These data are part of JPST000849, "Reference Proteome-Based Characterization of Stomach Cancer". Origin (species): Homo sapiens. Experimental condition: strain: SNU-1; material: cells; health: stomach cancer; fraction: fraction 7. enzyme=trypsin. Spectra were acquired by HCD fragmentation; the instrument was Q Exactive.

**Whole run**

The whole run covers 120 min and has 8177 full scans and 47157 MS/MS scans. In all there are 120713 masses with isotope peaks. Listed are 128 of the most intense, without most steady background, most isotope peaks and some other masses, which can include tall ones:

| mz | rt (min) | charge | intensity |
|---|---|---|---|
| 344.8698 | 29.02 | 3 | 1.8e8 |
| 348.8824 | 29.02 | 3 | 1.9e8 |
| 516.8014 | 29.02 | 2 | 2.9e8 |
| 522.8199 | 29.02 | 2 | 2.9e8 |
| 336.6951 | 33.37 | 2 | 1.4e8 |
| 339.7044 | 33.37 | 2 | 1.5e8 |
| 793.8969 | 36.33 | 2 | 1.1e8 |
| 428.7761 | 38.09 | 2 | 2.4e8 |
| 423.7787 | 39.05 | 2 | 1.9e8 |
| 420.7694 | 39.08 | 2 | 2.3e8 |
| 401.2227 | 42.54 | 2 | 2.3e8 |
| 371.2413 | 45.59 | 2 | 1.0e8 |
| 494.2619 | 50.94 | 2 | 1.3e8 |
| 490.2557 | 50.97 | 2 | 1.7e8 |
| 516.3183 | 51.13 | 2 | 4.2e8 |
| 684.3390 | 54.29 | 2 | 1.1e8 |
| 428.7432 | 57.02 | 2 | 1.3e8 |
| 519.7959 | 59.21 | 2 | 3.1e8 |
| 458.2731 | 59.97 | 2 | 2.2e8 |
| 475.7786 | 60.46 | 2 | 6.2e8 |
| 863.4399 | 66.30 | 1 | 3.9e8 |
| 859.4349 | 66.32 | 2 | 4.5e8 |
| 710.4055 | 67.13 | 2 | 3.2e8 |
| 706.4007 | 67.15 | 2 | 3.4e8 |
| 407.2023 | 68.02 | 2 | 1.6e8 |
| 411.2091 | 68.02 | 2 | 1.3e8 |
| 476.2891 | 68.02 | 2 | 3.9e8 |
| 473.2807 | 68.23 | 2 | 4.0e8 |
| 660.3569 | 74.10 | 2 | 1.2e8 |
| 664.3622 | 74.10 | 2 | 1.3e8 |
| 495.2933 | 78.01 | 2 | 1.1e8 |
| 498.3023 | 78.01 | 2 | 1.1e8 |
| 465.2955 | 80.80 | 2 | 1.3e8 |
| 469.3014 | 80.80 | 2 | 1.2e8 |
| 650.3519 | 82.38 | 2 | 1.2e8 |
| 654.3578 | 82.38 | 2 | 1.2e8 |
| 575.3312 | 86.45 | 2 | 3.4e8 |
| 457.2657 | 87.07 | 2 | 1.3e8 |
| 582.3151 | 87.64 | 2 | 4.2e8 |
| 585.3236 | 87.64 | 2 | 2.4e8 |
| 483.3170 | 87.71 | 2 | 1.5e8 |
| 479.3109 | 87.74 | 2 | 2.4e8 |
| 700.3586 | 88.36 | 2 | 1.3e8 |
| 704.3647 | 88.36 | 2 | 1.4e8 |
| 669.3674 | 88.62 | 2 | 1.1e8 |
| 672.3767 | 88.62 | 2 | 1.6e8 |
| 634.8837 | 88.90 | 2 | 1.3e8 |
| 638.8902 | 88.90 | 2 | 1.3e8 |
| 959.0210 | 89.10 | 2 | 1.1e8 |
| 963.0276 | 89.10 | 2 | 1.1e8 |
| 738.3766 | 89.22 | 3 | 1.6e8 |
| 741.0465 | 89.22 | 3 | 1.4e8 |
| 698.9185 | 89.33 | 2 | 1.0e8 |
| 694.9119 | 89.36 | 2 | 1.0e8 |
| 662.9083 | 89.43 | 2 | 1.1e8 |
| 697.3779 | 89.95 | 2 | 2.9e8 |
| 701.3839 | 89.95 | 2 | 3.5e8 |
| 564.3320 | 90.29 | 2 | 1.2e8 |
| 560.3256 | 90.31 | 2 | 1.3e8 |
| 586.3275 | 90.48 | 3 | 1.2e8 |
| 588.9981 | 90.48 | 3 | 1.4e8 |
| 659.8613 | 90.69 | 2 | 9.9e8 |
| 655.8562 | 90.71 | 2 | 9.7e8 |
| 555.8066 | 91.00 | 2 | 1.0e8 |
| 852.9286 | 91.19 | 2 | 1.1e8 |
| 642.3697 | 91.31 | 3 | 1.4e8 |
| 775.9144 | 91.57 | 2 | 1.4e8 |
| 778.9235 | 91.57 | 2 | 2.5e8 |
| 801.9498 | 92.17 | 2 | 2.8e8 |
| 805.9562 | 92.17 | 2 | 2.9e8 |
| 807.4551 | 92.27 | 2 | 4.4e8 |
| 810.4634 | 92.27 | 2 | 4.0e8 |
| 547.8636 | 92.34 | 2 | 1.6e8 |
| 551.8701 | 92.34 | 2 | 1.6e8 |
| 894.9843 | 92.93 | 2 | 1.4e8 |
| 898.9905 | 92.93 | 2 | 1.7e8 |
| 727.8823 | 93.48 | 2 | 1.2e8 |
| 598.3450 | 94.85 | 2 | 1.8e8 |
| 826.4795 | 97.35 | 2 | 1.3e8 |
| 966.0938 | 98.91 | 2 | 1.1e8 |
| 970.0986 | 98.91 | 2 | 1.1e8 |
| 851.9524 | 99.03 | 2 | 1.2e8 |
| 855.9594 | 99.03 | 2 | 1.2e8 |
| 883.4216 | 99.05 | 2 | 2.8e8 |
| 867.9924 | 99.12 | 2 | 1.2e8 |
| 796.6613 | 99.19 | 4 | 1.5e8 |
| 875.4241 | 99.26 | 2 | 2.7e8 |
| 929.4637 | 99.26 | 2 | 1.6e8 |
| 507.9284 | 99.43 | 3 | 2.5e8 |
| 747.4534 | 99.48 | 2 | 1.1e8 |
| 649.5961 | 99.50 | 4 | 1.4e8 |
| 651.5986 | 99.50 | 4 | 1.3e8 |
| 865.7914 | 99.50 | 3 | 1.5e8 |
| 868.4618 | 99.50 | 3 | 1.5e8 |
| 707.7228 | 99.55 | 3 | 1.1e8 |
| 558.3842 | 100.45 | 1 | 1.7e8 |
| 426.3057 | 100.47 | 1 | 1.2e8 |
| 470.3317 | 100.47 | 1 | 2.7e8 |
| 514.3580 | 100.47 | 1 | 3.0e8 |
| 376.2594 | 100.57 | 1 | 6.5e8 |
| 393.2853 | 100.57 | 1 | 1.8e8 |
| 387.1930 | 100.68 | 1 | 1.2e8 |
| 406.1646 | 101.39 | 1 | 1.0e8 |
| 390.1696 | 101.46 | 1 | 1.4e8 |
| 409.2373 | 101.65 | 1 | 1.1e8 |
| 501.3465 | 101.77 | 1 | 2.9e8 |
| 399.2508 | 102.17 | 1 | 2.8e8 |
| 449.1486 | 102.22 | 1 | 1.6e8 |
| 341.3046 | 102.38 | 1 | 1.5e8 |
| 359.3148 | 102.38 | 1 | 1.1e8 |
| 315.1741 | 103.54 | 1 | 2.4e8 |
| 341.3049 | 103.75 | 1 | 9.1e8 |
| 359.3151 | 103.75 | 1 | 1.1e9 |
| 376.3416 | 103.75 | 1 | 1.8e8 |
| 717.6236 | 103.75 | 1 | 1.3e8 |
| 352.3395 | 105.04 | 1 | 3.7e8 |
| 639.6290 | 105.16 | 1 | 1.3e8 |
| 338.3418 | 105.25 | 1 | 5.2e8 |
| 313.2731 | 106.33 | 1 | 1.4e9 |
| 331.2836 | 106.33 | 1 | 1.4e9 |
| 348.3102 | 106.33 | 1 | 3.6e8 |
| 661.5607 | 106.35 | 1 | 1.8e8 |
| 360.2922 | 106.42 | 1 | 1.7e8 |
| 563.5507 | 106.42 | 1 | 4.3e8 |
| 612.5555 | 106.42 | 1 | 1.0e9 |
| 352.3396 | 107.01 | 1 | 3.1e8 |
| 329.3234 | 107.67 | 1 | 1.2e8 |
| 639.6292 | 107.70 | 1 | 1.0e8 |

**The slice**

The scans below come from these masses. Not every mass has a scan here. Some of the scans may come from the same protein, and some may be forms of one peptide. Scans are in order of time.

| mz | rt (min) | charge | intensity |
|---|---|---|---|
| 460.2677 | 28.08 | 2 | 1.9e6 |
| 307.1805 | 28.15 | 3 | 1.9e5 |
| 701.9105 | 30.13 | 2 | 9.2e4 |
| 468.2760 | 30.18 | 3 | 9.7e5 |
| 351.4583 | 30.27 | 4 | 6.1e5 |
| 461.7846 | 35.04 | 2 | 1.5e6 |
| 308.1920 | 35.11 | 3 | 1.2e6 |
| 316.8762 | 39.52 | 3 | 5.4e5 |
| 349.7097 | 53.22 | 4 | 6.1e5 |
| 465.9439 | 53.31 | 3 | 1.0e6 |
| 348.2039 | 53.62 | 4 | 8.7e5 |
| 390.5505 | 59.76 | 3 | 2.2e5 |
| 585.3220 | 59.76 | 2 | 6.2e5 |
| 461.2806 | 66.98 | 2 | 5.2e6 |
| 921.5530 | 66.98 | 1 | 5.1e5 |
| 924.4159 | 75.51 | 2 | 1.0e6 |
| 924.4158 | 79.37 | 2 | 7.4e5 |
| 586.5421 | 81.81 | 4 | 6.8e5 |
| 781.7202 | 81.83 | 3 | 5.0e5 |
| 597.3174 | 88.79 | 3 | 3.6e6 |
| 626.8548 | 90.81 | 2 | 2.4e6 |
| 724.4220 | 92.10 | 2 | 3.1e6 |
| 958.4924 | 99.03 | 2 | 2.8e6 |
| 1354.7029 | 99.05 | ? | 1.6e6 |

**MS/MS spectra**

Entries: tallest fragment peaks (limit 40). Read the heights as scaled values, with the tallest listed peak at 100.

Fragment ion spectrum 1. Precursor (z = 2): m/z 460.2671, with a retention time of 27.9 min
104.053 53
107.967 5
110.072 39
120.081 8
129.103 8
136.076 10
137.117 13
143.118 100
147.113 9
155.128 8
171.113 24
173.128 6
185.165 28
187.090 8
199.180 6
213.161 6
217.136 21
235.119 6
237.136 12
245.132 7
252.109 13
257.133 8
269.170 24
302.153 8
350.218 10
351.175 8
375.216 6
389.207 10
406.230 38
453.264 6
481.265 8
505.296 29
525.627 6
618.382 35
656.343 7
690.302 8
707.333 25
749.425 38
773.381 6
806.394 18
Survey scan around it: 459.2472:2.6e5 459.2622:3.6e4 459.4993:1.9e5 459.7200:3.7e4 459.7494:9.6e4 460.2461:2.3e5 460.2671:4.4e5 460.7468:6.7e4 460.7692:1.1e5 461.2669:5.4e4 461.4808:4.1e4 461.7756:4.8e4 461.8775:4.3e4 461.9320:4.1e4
Fragment ions: 155.128 = y1, 269.170 = y2, 406.230 = y3, 505.296 = y4, 618.382 = y5, 749.425 = y6, 375.216 = y6^2, 171.113 = b2, 302.153 = b3, 137.117 = y1-18, 389.207 = y3-17, 143.118 = a2, 185.165 = int(LV-28), 213.161 = int(LV), 217.136 = int(LM-28), 237.136 = int(VH), 245.132 = int(LM), 252.109 = int(HN), 350.218 = int(LVH), 104.053 = imm. M, 110.072 = imm. H
Rank 1: GLMLVHNK[+8.0142]
Estimated probability: 99%
Protein: Glucosamine-6-phosphate deaminase 1 (GNPDA1, P46926)

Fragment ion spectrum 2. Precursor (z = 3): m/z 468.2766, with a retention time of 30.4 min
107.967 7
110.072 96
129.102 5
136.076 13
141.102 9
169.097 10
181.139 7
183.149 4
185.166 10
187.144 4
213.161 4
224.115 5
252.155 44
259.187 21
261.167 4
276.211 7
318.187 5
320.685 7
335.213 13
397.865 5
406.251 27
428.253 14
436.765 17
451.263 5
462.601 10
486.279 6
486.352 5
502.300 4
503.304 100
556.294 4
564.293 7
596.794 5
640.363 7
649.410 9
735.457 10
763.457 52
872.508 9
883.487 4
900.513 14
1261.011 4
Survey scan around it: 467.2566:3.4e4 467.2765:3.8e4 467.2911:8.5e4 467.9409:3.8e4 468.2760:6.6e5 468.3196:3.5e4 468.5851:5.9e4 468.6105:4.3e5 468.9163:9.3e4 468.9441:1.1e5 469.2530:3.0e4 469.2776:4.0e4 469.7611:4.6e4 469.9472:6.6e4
Fragment ions: 181.139 = y1, 335.213 = y3, 406.251 = y4, 503.304 = y5, 252.155 = y5^2, 640.363 = y6, 320.685 = y6^2, 276.211 = b2, 486.352 = b4, 649.410 = b5, 763.457 = b6, 900.513 = b7, 261.167 = y2-17, 318.187 = y3-17, 486.279 = y5-17, 259.187 = b2-17, 883.487 = b7-17, 735.457 = a6, 462.601 = prec-17^3, 141.102 = int(PA-28), 169.097 = int(PA), 110.072 = imm. H, 136.076 = imm. Y
Rank 1: LR[+6.0201]PLYNHPAGPR[+6.0201]
Estimated probability: 99%
Protein: Mitochondrial pyruvate carrier 2 (MPC2, O95563)

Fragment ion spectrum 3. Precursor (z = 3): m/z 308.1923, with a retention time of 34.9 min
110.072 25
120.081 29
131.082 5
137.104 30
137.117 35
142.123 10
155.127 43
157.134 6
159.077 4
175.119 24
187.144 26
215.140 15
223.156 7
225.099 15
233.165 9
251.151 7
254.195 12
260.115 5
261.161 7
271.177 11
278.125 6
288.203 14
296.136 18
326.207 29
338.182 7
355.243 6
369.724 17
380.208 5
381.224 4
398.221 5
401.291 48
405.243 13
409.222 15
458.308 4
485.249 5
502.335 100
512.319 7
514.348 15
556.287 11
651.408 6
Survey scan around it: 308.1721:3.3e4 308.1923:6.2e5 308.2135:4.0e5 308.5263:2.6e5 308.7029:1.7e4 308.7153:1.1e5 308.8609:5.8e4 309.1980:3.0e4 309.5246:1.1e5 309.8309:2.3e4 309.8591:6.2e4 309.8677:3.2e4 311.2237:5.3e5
Fragment ions: 155.127 = y1, 254.195 = y2, 514.348 = y4, 651.408 = y5, 326.207 = y5^2, 369.724 = y6^2, 405.243 = y7^2, 409.222 = b4, 137.117 = y1-18, 157.134 = a2, 381.224 = a4, 278.125 = int(ASH-18), 296.136 = int(ASH), 338.182 = int(SHI), 398.221 = int(HIF), 485.249 = int(SHIF), 110.072 = imm. H, 120.081 = imm. F
Rank 1: LASHIFVK[+8.0142]
Estimated probability: 99%
Protein: Tight junction protein 1 (TJP1, Q07157)

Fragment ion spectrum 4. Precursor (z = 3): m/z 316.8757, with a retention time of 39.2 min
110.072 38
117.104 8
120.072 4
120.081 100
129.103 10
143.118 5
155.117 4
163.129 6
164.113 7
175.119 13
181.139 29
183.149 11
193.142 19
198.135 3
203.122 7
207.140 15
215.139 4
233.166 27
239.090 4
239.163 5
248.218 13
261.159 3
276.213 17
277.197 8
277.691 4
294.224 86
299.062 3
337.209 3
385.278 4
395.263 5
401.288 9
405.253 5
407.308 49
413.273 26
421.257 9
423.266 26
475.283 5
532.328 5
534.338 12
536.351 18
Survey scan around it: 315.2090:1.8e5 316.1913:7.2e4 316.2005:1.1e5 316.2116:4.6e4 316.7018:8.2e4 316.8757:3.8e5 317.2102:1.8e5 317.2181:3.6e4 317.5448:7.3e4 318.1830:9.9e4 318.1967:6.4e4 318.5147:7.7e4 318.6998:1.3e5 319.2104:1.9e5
Fragment ions: 181.139 = y1, 294.224 = y2, 423.266 = y3, 536.351 = y4, 337.209 = y5^2, 276.213 = b2, 413.273 = b3, 207.140 = b3^2, 163.129 = y1-18, 164.113 = y1-17, 277.197 = y2-17, 405.253 = y3-18, 395.263 = b3-18, 198.135 = b3-18^2, 248.218 = a2, 385.278 = a3, 110.072 = imm. H
Rank 1: R[+6.0201]IHLELR[+6.0201]
Estimated probability: 99%
Protein: Acidic leucine-rich nuclear phosphoprotein 32 family member A (ANP32A, P39687) (or a close relative)

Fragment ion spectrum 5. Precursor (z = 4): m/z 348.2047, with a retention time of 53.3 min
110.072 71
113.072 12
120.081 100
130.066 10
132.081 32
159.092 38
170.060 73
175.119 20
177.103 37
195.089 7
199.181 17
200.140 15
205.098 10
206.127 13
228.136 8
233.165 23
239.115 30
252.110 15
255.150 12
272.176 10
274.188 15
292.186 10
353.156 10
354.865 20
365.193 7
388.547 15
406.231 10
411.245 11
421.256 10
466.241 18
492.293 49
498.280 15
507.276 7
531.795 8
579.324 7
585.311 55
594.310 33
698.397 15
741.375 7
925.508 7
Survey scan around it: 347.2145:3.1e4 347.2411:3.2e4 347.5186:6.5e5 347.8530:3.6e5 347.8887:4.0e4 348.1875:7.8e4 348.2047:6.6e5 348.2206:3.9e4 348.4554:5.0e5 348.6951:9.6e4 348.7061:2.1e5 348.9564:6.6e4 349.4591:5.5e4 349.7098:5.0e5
Fragment ions: 175.119 = y1, 274.188 = y2, 411.245 = y3, 206.127 = y3^2, 498.280 = y4, 585.311 = y5, 698.397 = y6, 531.795 = y9^2, 354.865 = y9^3, 388.547 = y10^3, 579.324 = b5, 199.181 = a2, 353.156 = int(THN), 365.193 = int(HNL), 466.241 = int(LTHN), 110.072 = imm. H
Rank 1: LLTHNLLSSHVR
Estimated probability: 99%
Protein: Multifunctional methyltransferase subunit TRM112-like protein (TRMT112, Q9UI30)

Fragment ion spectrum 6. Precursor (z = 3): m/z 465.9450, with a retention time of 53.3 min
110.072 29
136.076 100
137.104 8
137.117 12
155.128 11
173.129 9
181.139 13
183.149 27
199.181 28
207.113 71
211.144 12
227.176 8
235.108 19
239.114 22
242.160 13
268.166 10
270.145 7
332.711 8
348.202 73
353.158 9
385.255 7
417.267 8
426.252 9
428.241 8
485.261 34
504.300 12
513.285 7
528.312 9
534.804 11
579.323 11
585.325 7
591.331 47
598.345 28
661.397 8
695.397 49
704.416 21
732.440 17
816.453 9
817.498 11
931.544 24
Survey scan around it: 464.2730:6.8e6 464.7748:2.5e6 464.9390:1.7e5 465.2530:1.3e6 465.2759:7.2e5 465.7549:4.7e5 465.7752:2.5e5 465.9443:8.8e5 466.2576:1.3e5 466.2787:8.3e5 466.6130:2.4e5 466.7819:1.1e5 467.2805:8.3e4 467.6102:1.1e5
Compared with scan 5, this peptide measures about 6.02 Da heavier. Shared peaks include that scan's b5. Moved by the same mass: that scan's y1 to 181.139, y3 to 417.267, y4 to 504.300, y5 to 591.331, y6 to 704.416.
Fragment ions: 181.139 = y1, 417.267 = y3, 504.300 = y4, 591.331 = y5, 704.416 = y6, 817.498 = y7, 931.544 = y8, 534.804 = y9^2, 585.325 = y10^2, 227.176 = b2, 579.323 = b5, 199.181 = a2, 353.158 = int(THN), 110.072 = imm. H
Rank 1: LLTHNLLSSHVR[+6.0201]
Estimated probability: 99%
Protein: Multifunctional methyltransferase subunit TRM112-like protein (TRMT112, Q9UI30)

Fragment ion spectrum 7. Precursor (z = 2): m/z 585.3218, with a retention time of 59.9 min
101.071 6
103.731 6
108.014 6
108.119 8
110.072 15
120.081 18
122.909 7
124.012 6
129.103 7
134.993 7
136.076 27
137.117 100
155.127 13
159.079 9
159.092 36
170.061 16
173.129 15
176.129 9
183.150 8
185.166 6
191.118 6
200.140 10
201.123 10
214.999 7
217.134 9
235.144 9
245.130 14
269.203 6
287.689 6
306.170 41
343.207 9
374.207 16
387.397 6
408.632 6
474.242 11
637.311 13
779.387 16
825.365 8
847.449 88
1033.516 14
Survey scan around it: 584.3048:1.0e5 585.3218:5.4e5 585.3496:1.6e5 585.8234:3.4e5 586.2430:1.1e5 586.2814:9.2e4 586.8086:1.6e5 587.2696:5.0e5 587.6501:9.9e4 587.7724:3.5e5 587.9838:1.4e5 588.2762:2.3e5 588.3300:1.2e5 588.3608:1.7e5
Fragment ions: 155.127 = y1, 343.207 = y3, 474.242 = y4, 637.311 = y5, 847.449 = y7, 1033.516 = y8, 137.117 = y1-18, 306.170 = b2-17, 374.207 = int(PLY), 136.076 = imm. Y, 159.092 = imm. W
Rank 1: K[+8.0142]WPLYMSTK[+8.0142]
Estimated probability: 99%
Protein: Isocitrate dehydrogenase [NADP], mitochondrial (IDH2, P48735)

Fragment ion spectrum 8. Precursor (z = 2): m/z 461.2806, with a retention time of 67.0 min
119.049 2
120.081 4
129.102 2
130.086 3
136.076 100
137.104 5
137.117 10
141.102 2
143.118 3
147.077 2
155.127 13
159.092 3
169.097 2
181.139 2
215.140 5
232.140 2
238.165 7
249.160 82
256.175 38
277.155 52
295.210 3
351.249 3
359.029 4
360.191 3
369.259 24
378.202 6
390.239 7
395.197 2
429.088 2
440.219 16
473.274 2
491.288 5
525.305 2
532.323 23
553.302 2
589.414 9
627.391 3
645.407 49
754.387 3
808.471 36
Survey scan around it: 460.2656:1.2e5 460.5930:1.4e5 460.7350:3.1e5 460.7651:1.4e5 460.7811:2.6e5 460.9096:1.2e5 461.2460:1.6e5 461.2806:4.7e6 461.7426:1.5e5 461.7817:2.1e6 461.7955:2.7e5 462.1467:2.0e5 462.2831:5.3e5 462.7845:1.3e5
Fragment ions: 155.127 = y1, 256.175 = y2, 369.259 = y3, 532.323 = y4, 645.407 = y5, 808.471 = y6, 277.155 = b2, 390.239 = b3, 553.302 = b4, 137.117 = y1-18, 238.165 = y2-18, 351.249 = y3-18, 627.391 = y5-18, 249.160 = a2, 525.305 = a4, 215.140 = int(LT), 360.191 = int(YLT-18), 378.202 = int(YLT), 440.219 = int(YLY), 491.288 = int(LYLT), 136.076 = imm. Y
Rank 1: IYLYLTK[+8.0142]
Estimated probability: 99%
Protein: Glycine--tRNA ligase (GARS1, P41250)

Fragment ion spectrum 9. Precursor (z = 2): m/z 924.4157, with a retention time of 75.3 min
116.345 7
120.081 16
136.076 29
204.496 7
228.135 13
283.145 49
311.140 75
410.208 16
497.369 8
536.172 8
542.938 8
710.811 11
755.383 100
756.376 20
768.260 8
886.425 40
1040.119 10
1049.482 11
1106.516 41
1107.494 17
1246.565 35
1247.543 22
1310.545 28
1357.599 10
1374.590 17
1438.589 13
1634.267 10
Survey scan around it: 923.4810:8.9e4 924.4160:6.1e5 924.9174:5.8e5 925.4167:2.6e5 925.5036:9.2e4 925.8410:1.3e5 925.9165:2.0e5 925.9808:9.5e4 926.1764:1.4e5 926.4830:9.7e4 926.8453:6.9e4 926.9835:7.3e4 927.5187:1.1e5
Fragment ions: 755.383 = y7, 886.425 = y8, 1049.482 = y9, 1106.516 = y10, 311.140 = b2, 410.208 = b3, 1246.565 = y12-64, 710.811 = y13-18^2, 283.145 = a2, 228.135 = int(VQ), 120.081 = imm. F, 136.076 = imm. Y
Rank 1: YFVQGM[+15.9949]GYMPSASMTR[+6.0201]
Estimated probability: 90%
Protein: Protein NDRG1 (NDRG1, Q92597)

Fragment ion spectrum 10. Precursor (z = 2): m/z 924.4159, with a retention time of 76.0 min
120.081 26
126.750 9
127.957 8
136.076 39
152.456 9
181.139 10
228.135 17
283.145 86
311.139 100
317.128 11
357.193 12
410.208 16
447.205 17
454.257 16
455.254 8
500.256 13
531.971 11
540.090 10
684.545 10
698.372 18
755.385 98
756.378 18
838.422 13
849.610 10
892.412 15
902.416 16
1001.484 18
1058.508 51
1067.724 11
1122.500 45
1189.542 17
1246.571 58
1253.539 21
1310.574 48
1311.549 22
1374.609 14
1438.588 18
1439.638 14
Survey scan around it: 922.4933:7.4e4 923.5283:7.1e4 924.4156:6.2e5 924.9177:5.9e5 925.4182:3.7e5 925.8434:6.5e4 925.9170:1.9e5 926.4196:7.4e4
The same precursor as scan 9. A modification may sit on another residue here, which would move the fragments between the two sites. Recurring here: that scan's b2, b3 and y7.
Fragment ions: 181.139 = y1, 500.256 = y4, 755.385 = y7, 902.416 = y8, 1122.500 = y10, 1253.539 = y11, 1310.574 = y12, 311.139 = b2, 410.208 = b3, 838.422 = y8-64, 1001.484 = y9-64, 1058.508 = y10-64, 1189.542 = y11-64, 1246.571 = y12-64, 283.145 = a2, 892.412 = prec-64^2, 228.135 = int(VQ), 317.128 = int(QGM), 120.081 = imm. F, 136.076 = imm. Y
Rank 1: YFVQGMGYM[+15.9949]PSASMTR[+6.0201]
Estimated probability: 99%
Protein: Protein NDRG1 (NDRG1, Q92597)

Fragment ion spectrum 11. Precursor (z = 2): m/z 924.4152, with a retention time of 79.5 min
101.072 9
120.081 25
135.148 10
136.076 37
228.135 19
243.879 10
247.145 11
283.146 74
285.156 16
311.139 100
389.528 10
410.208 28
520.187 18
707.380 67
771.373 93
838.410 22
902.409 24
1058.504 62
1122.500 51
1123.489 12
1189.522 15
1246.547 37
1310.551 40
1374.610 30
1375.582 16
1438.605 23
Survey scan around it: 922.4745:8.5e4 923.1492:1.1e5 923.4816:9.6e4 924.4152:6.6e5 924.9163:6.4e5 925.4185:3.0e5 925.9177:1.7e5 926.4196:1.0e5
The same precursor as scan 10, but 4 min later. A modification may sit on another residue here, which would move the fragments between the two sites. Recurring here: that scan's b2, b3, y8, y10 and y12.
Fragment ions: 771.373 = y7, 902.409 = y8, 1122.500 = y10, 1310.551 = y12, 1438.605 = y13, 311.139 = b2, 410.208 = b3, 707.380 = y7-64, 838.410 = y8-64, 1058.504 = y10-64, 1374.610 = y13-64, 283.146 = a2, 228.135 = int(VQ), 247.145 = int(FV), 285.156 = int(VQG), 101.072 = imm. Q, 120.081 = imm. F, 136.076 = imm. Y
Rank 1: YFVQGMGYMPSASM[+15.9949]TR[+6.0201]
Estimated probability: 90%
Protein: Protein NDRG1 (NDRG1, Q92597)

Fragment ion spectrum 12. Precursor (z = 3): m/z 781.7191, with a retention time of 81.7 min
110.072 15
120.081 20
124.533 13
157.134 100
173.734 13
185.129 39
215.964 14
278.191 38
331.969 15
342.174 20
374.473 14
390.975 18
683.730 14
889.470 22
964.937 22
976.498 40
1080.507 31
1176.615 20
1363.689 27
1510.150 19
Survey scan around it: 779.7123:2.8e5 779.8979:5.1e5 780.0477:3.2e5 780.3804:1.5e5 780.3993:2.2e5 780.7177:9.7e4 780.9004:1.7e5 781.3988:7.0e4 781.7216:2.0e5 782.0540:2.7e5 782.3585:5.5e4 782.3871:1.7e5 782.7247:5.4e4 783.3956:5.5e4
Fragment ions: 278.191 = y2, 889.470 = y7, 976.498 = y8, 1176.615 = y10, 185.129 = b2, 964.937 = b17^2, 157.134 = a2, 110.072 = imm. H, 120.081 = imm. F
Rank 1: AIEEGVNHMWTVSAFQQHPR[+6.0201]
Estimated probability: 90%
Protein: Glucosamine-6-phosphate deaminase 1 (GNPDA1, P46926) (or a close relative)

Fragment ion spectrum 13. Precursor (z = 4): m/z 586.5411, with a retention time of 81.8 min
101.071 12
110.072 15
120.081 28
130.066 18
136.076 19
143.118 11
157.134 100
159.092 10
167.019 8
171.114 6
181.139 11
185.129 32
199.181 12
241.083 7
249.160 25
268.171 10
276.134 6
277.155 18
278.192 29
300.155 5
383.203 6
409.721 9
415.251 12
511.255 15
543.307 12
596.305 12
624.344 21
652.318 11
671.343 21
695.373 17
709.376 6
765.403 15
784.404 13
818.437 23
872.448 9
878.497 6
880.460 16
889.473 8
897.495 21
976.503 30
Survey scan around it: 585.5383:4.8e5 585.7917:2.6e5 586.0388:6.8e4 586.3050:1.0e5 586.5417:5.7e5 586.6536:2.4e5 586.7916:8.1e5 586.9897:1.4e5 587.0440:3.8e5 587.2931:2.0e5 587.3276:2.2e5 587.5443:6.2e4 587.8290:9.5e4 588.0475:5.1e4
Same neutral mass as scan 12, in a different charge state and at about the same time. Recurring here: scan 12's b2, y2, y7 and y8.
Fragment ions: 181.139 = y1, 278.192 = y2, 415.251 = y3, 543.307 = y4, 818.437 = y6, 409.721 = y6^2, 889.473 = y7, 976.503 = y8, 185.129 = b2, 872.448 = y7-17, 157.134 = a2, 276.134 = int(FQ), 101.071 = imm. Q, 110.072 = imm. H, 120.081 = imm. F, 159.092 = imm. W
Rank 1: AIEEGVNHMWTVSAFQQHPR[+6.0201]
Estimated probability: 90%
Protein: Glucosamine-6-phosphate deaminase 1 (GNPDA1, P46926) (or a close relative)

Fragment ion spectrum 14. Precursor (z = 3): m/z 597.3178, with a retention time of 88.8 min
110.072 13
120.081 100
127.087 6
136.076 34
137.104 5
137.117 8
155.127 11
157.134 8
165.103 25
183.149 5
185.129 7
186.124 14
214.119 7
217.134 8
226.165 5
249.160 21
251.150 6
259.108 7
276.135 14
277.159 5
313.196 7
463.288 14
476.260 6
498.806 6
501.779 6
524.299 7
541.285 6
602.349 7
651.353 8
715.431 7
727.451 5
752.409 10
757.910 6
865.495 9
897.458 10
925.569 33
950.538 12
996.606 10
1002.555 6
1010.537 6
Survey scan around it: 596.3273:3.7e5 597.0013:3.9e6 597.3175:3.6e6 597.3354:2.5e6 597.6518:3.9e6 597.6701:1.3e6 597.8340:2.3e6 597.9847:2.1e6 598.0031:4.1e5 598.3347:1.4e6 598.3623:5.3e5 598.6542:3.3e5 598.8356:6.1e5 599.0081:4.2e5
Fragment ions: 155.127 = y1, 226.165 = y2, 313.196 = y3, 476.260 = y4, 752.409 = y6, 865.495 = y7, 1002.555 = y8, 501.779 = y8^2, 651.353 = y11^2, 757.910 = y13^2, 276.135 = b2, 137.117 = y1-18, 259.108 = b2-17, 186.124 = int(NV-28), 214.119 = int(NV), 251.150 = int(LH), 110.072 = imm. H, 120.081 = imm. F, 136.076 = imm. Y
Rank 1: FQNVADLHLYLYSAK[+8.0142]
Estimated probability: 99%
Protein: Glycine--tRNA ligase (GARS1, P41250)

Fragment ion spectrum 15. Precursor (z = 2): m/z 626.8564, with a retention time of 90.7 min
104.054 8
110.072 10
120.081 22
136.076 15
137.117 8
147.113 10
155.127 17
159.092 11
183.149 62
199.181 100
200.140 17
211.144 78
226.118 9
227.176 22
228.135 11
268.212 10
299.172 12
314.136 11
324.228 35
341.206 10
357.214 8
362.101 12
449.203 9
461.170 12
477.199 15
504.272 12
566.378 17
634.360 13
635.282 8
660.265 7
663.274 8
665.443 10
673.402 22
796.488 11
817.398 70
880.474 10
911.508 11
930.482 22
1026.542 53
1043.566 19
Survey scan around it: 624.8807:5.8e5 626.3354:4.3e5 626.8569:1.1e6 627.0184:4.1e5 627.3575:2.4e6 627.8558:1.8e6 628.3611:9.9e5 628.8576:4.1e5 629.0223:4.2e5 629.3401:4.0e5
Fragment ions: 155.127 = y1, 268.212 = y2, 566.378 = y5, 665.443 = y6, 796.488 = y7, 911.508 = y8, 1026.542 = y9, 227.176 = b2, 137.117 = y1-18, 199.181 = a2, 299.172 = int(VAQ), 362.101 = int(DDM), 461.170 = int(DDMV), 104.054 = imm. M
Rank 1: LIDDMVAQVLK[+8.0142]
Estimated probability: 99%
Protein: Isocitrate dehydrogenase [NADP], mitochondrial (IDH2, P48735)

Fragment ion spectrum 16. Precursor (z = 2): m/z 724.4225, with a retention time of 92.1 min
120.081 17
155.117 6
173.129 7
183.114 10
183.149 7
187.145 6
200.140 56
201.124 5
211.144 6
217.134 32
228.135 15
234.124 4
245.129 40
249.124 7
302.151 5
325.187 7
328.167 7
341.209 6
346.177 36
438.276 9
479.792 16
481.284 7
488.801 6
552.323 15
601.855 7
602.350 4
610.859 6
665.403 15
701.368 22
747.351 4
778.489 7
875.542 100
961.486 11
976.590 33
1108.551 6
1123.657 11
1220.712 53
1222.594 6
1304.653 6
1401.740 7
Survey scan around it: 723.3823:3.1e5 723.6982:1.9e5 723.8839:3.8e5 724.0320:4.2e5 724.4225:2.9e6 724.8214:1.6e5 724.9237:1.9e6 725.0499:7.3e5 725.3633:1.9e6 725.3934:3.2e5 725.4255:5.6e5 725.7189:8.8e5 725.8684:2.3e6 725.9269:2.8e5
Fragment ions: 481.284 = y4, 552.323 = y5, 665.403 = y6, 778.489 = y7, 875.542 = y8, 438.276 = y8^2, 976.590 = y9, 488.801 = y9^2, 1123.657 = y10, 1220.712 = y11, 610.859 = y11^2, 228.135 = b2, 325.187 = b3, 479.792 = y9-18^2, 601.855 = y11-18^2, 602.350 = y11-17^2, 200.140 = a2, 183.149 = int(LP-28), 211.144 = int(LP), 217.134 = int(PF-28), 245.129 = int(PF), 249.124 = int(FT), 328.167 = int(PFT-18), 346.177 = int(PFT), 120.081 = imm. F
Rank 1: NLPFTPILASVNR[+6.0201]
Estimated probability: 99%
Protein: Choline transporter-like protein 1 (SLC44A1, Q8WWI5)

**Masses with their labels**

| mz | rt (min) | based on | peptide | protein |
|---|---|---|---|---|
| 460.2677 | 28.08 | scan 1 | GLMLVHNK[+8.0142] | GNPDA1 |
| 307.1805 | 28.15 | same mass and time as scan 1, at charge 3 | GLMLVHNK[+8.0142] | GNPDA1 |
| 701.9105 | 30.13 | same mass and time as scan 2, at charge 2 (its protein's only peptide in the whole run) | LR[+6.0201]PLYNHPAGPR[+6.0201] | MPC2 (rests on one peptide) |
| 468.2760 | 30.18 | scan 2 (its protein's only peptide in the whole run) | LR[+6.0201]PLYNHPAGPR[+6.0201] | MPC2 (rests on one peptide) |
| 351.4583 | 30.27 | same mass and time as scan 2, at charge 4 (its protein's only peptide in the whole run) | LR[+6.0201]PLYNHPAGPR[+6.0201] | MPC2 (rests on one peptide) |
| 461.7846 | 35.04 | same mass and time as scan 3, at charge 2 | LASHIFVK[+8.0142] | TJP1 |
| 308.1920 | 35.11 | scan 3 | LASHIFVK[+8.0142] | TJP1 |
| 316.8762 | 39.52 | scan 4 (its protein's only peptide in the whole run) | R[+6.0201]IHLELR[+6.0201] | ANP32A (or a close relative) (rests on one peptide) |
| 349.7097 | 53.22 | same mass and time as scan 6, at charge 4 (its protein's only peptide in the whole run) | LLTHNLLSSHVR[+6.0201] | TRMT112 (rests on one peptide) |
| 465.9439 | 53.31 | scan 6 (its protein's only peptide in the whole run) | LLTHNLLSSHVR[+6.0201] | TRMT112 (rests on one peptide) |
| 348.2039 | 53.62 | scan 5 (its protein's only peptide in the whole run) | LLTHNLLSSHVR | TRMT112 (rests on one peptide) |
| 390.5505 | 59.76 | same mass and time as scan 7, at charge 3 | K[+8.0142]WPLYMSTK[+8.0142] | IDH2 |
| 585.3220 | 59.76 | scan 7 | K[+8.0142]WPLYMSTK[+8.0142] | IDH2 |
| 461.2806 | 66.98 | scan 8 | IYLYLTK[+8.0142] | GARS1 |
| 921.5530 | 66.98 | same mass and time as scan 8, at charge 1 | IYLYLTK[+8.0142] | GARS1 |
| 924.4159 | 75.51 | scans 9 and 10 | YFVQGMGYM[+15.9949]PSASMTR[+6.0201] | NDRG1 |
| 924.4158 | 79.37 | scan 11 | YFVQGMGYMPSASM[+15.9949]TR[+6.0201] | NDRG1 |
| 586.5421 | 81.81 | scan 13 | AIEEGVNHMWTVSAFQQHPR[+6.0201] | GNPDA1 (or a close relative) |
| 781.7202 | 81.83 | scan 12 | AIEEGVNHMWTVSAFQQHPR[+6.0201] | GNPDA1 (or a close relative) |
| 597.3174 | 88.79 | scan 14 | FQNVADLHLYLYSAK[+8.0142] | GARS1 |
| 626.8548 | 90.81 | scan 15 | LIDDMVAQVLK[+8.0142] | IDH2 |
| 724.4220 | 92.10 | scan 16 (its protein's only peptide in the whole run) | NLPFTPILASVNR[+6.0201] | SLC44A1 (rests on one peptide) |
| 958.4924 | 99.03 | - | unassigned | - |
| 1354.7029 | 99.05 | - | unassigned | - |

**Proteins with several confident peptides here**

- Scans 1, 12 and 13: 2 peptides of Glucosamine-6-phosphate deaminase 1 (GNPDA1, P46926). These scans cover residues 215-234 and 257-264 of its 289 residues. 1 of the peptides could also come from a close relative.
- Scans 7 and 15: 2 peptides of Isocitrate dehydrogenase [NADP], mitochondrial (IDH2, P48735). These scans cover residues 243-251 and 289-299 of its 452 residues.
- Scans 8 and 14: 2 peptides of Glycine--tRNA ligase (GARS1, P41250). These scans cover residues 365-379 and 413-419 of its 739 residues.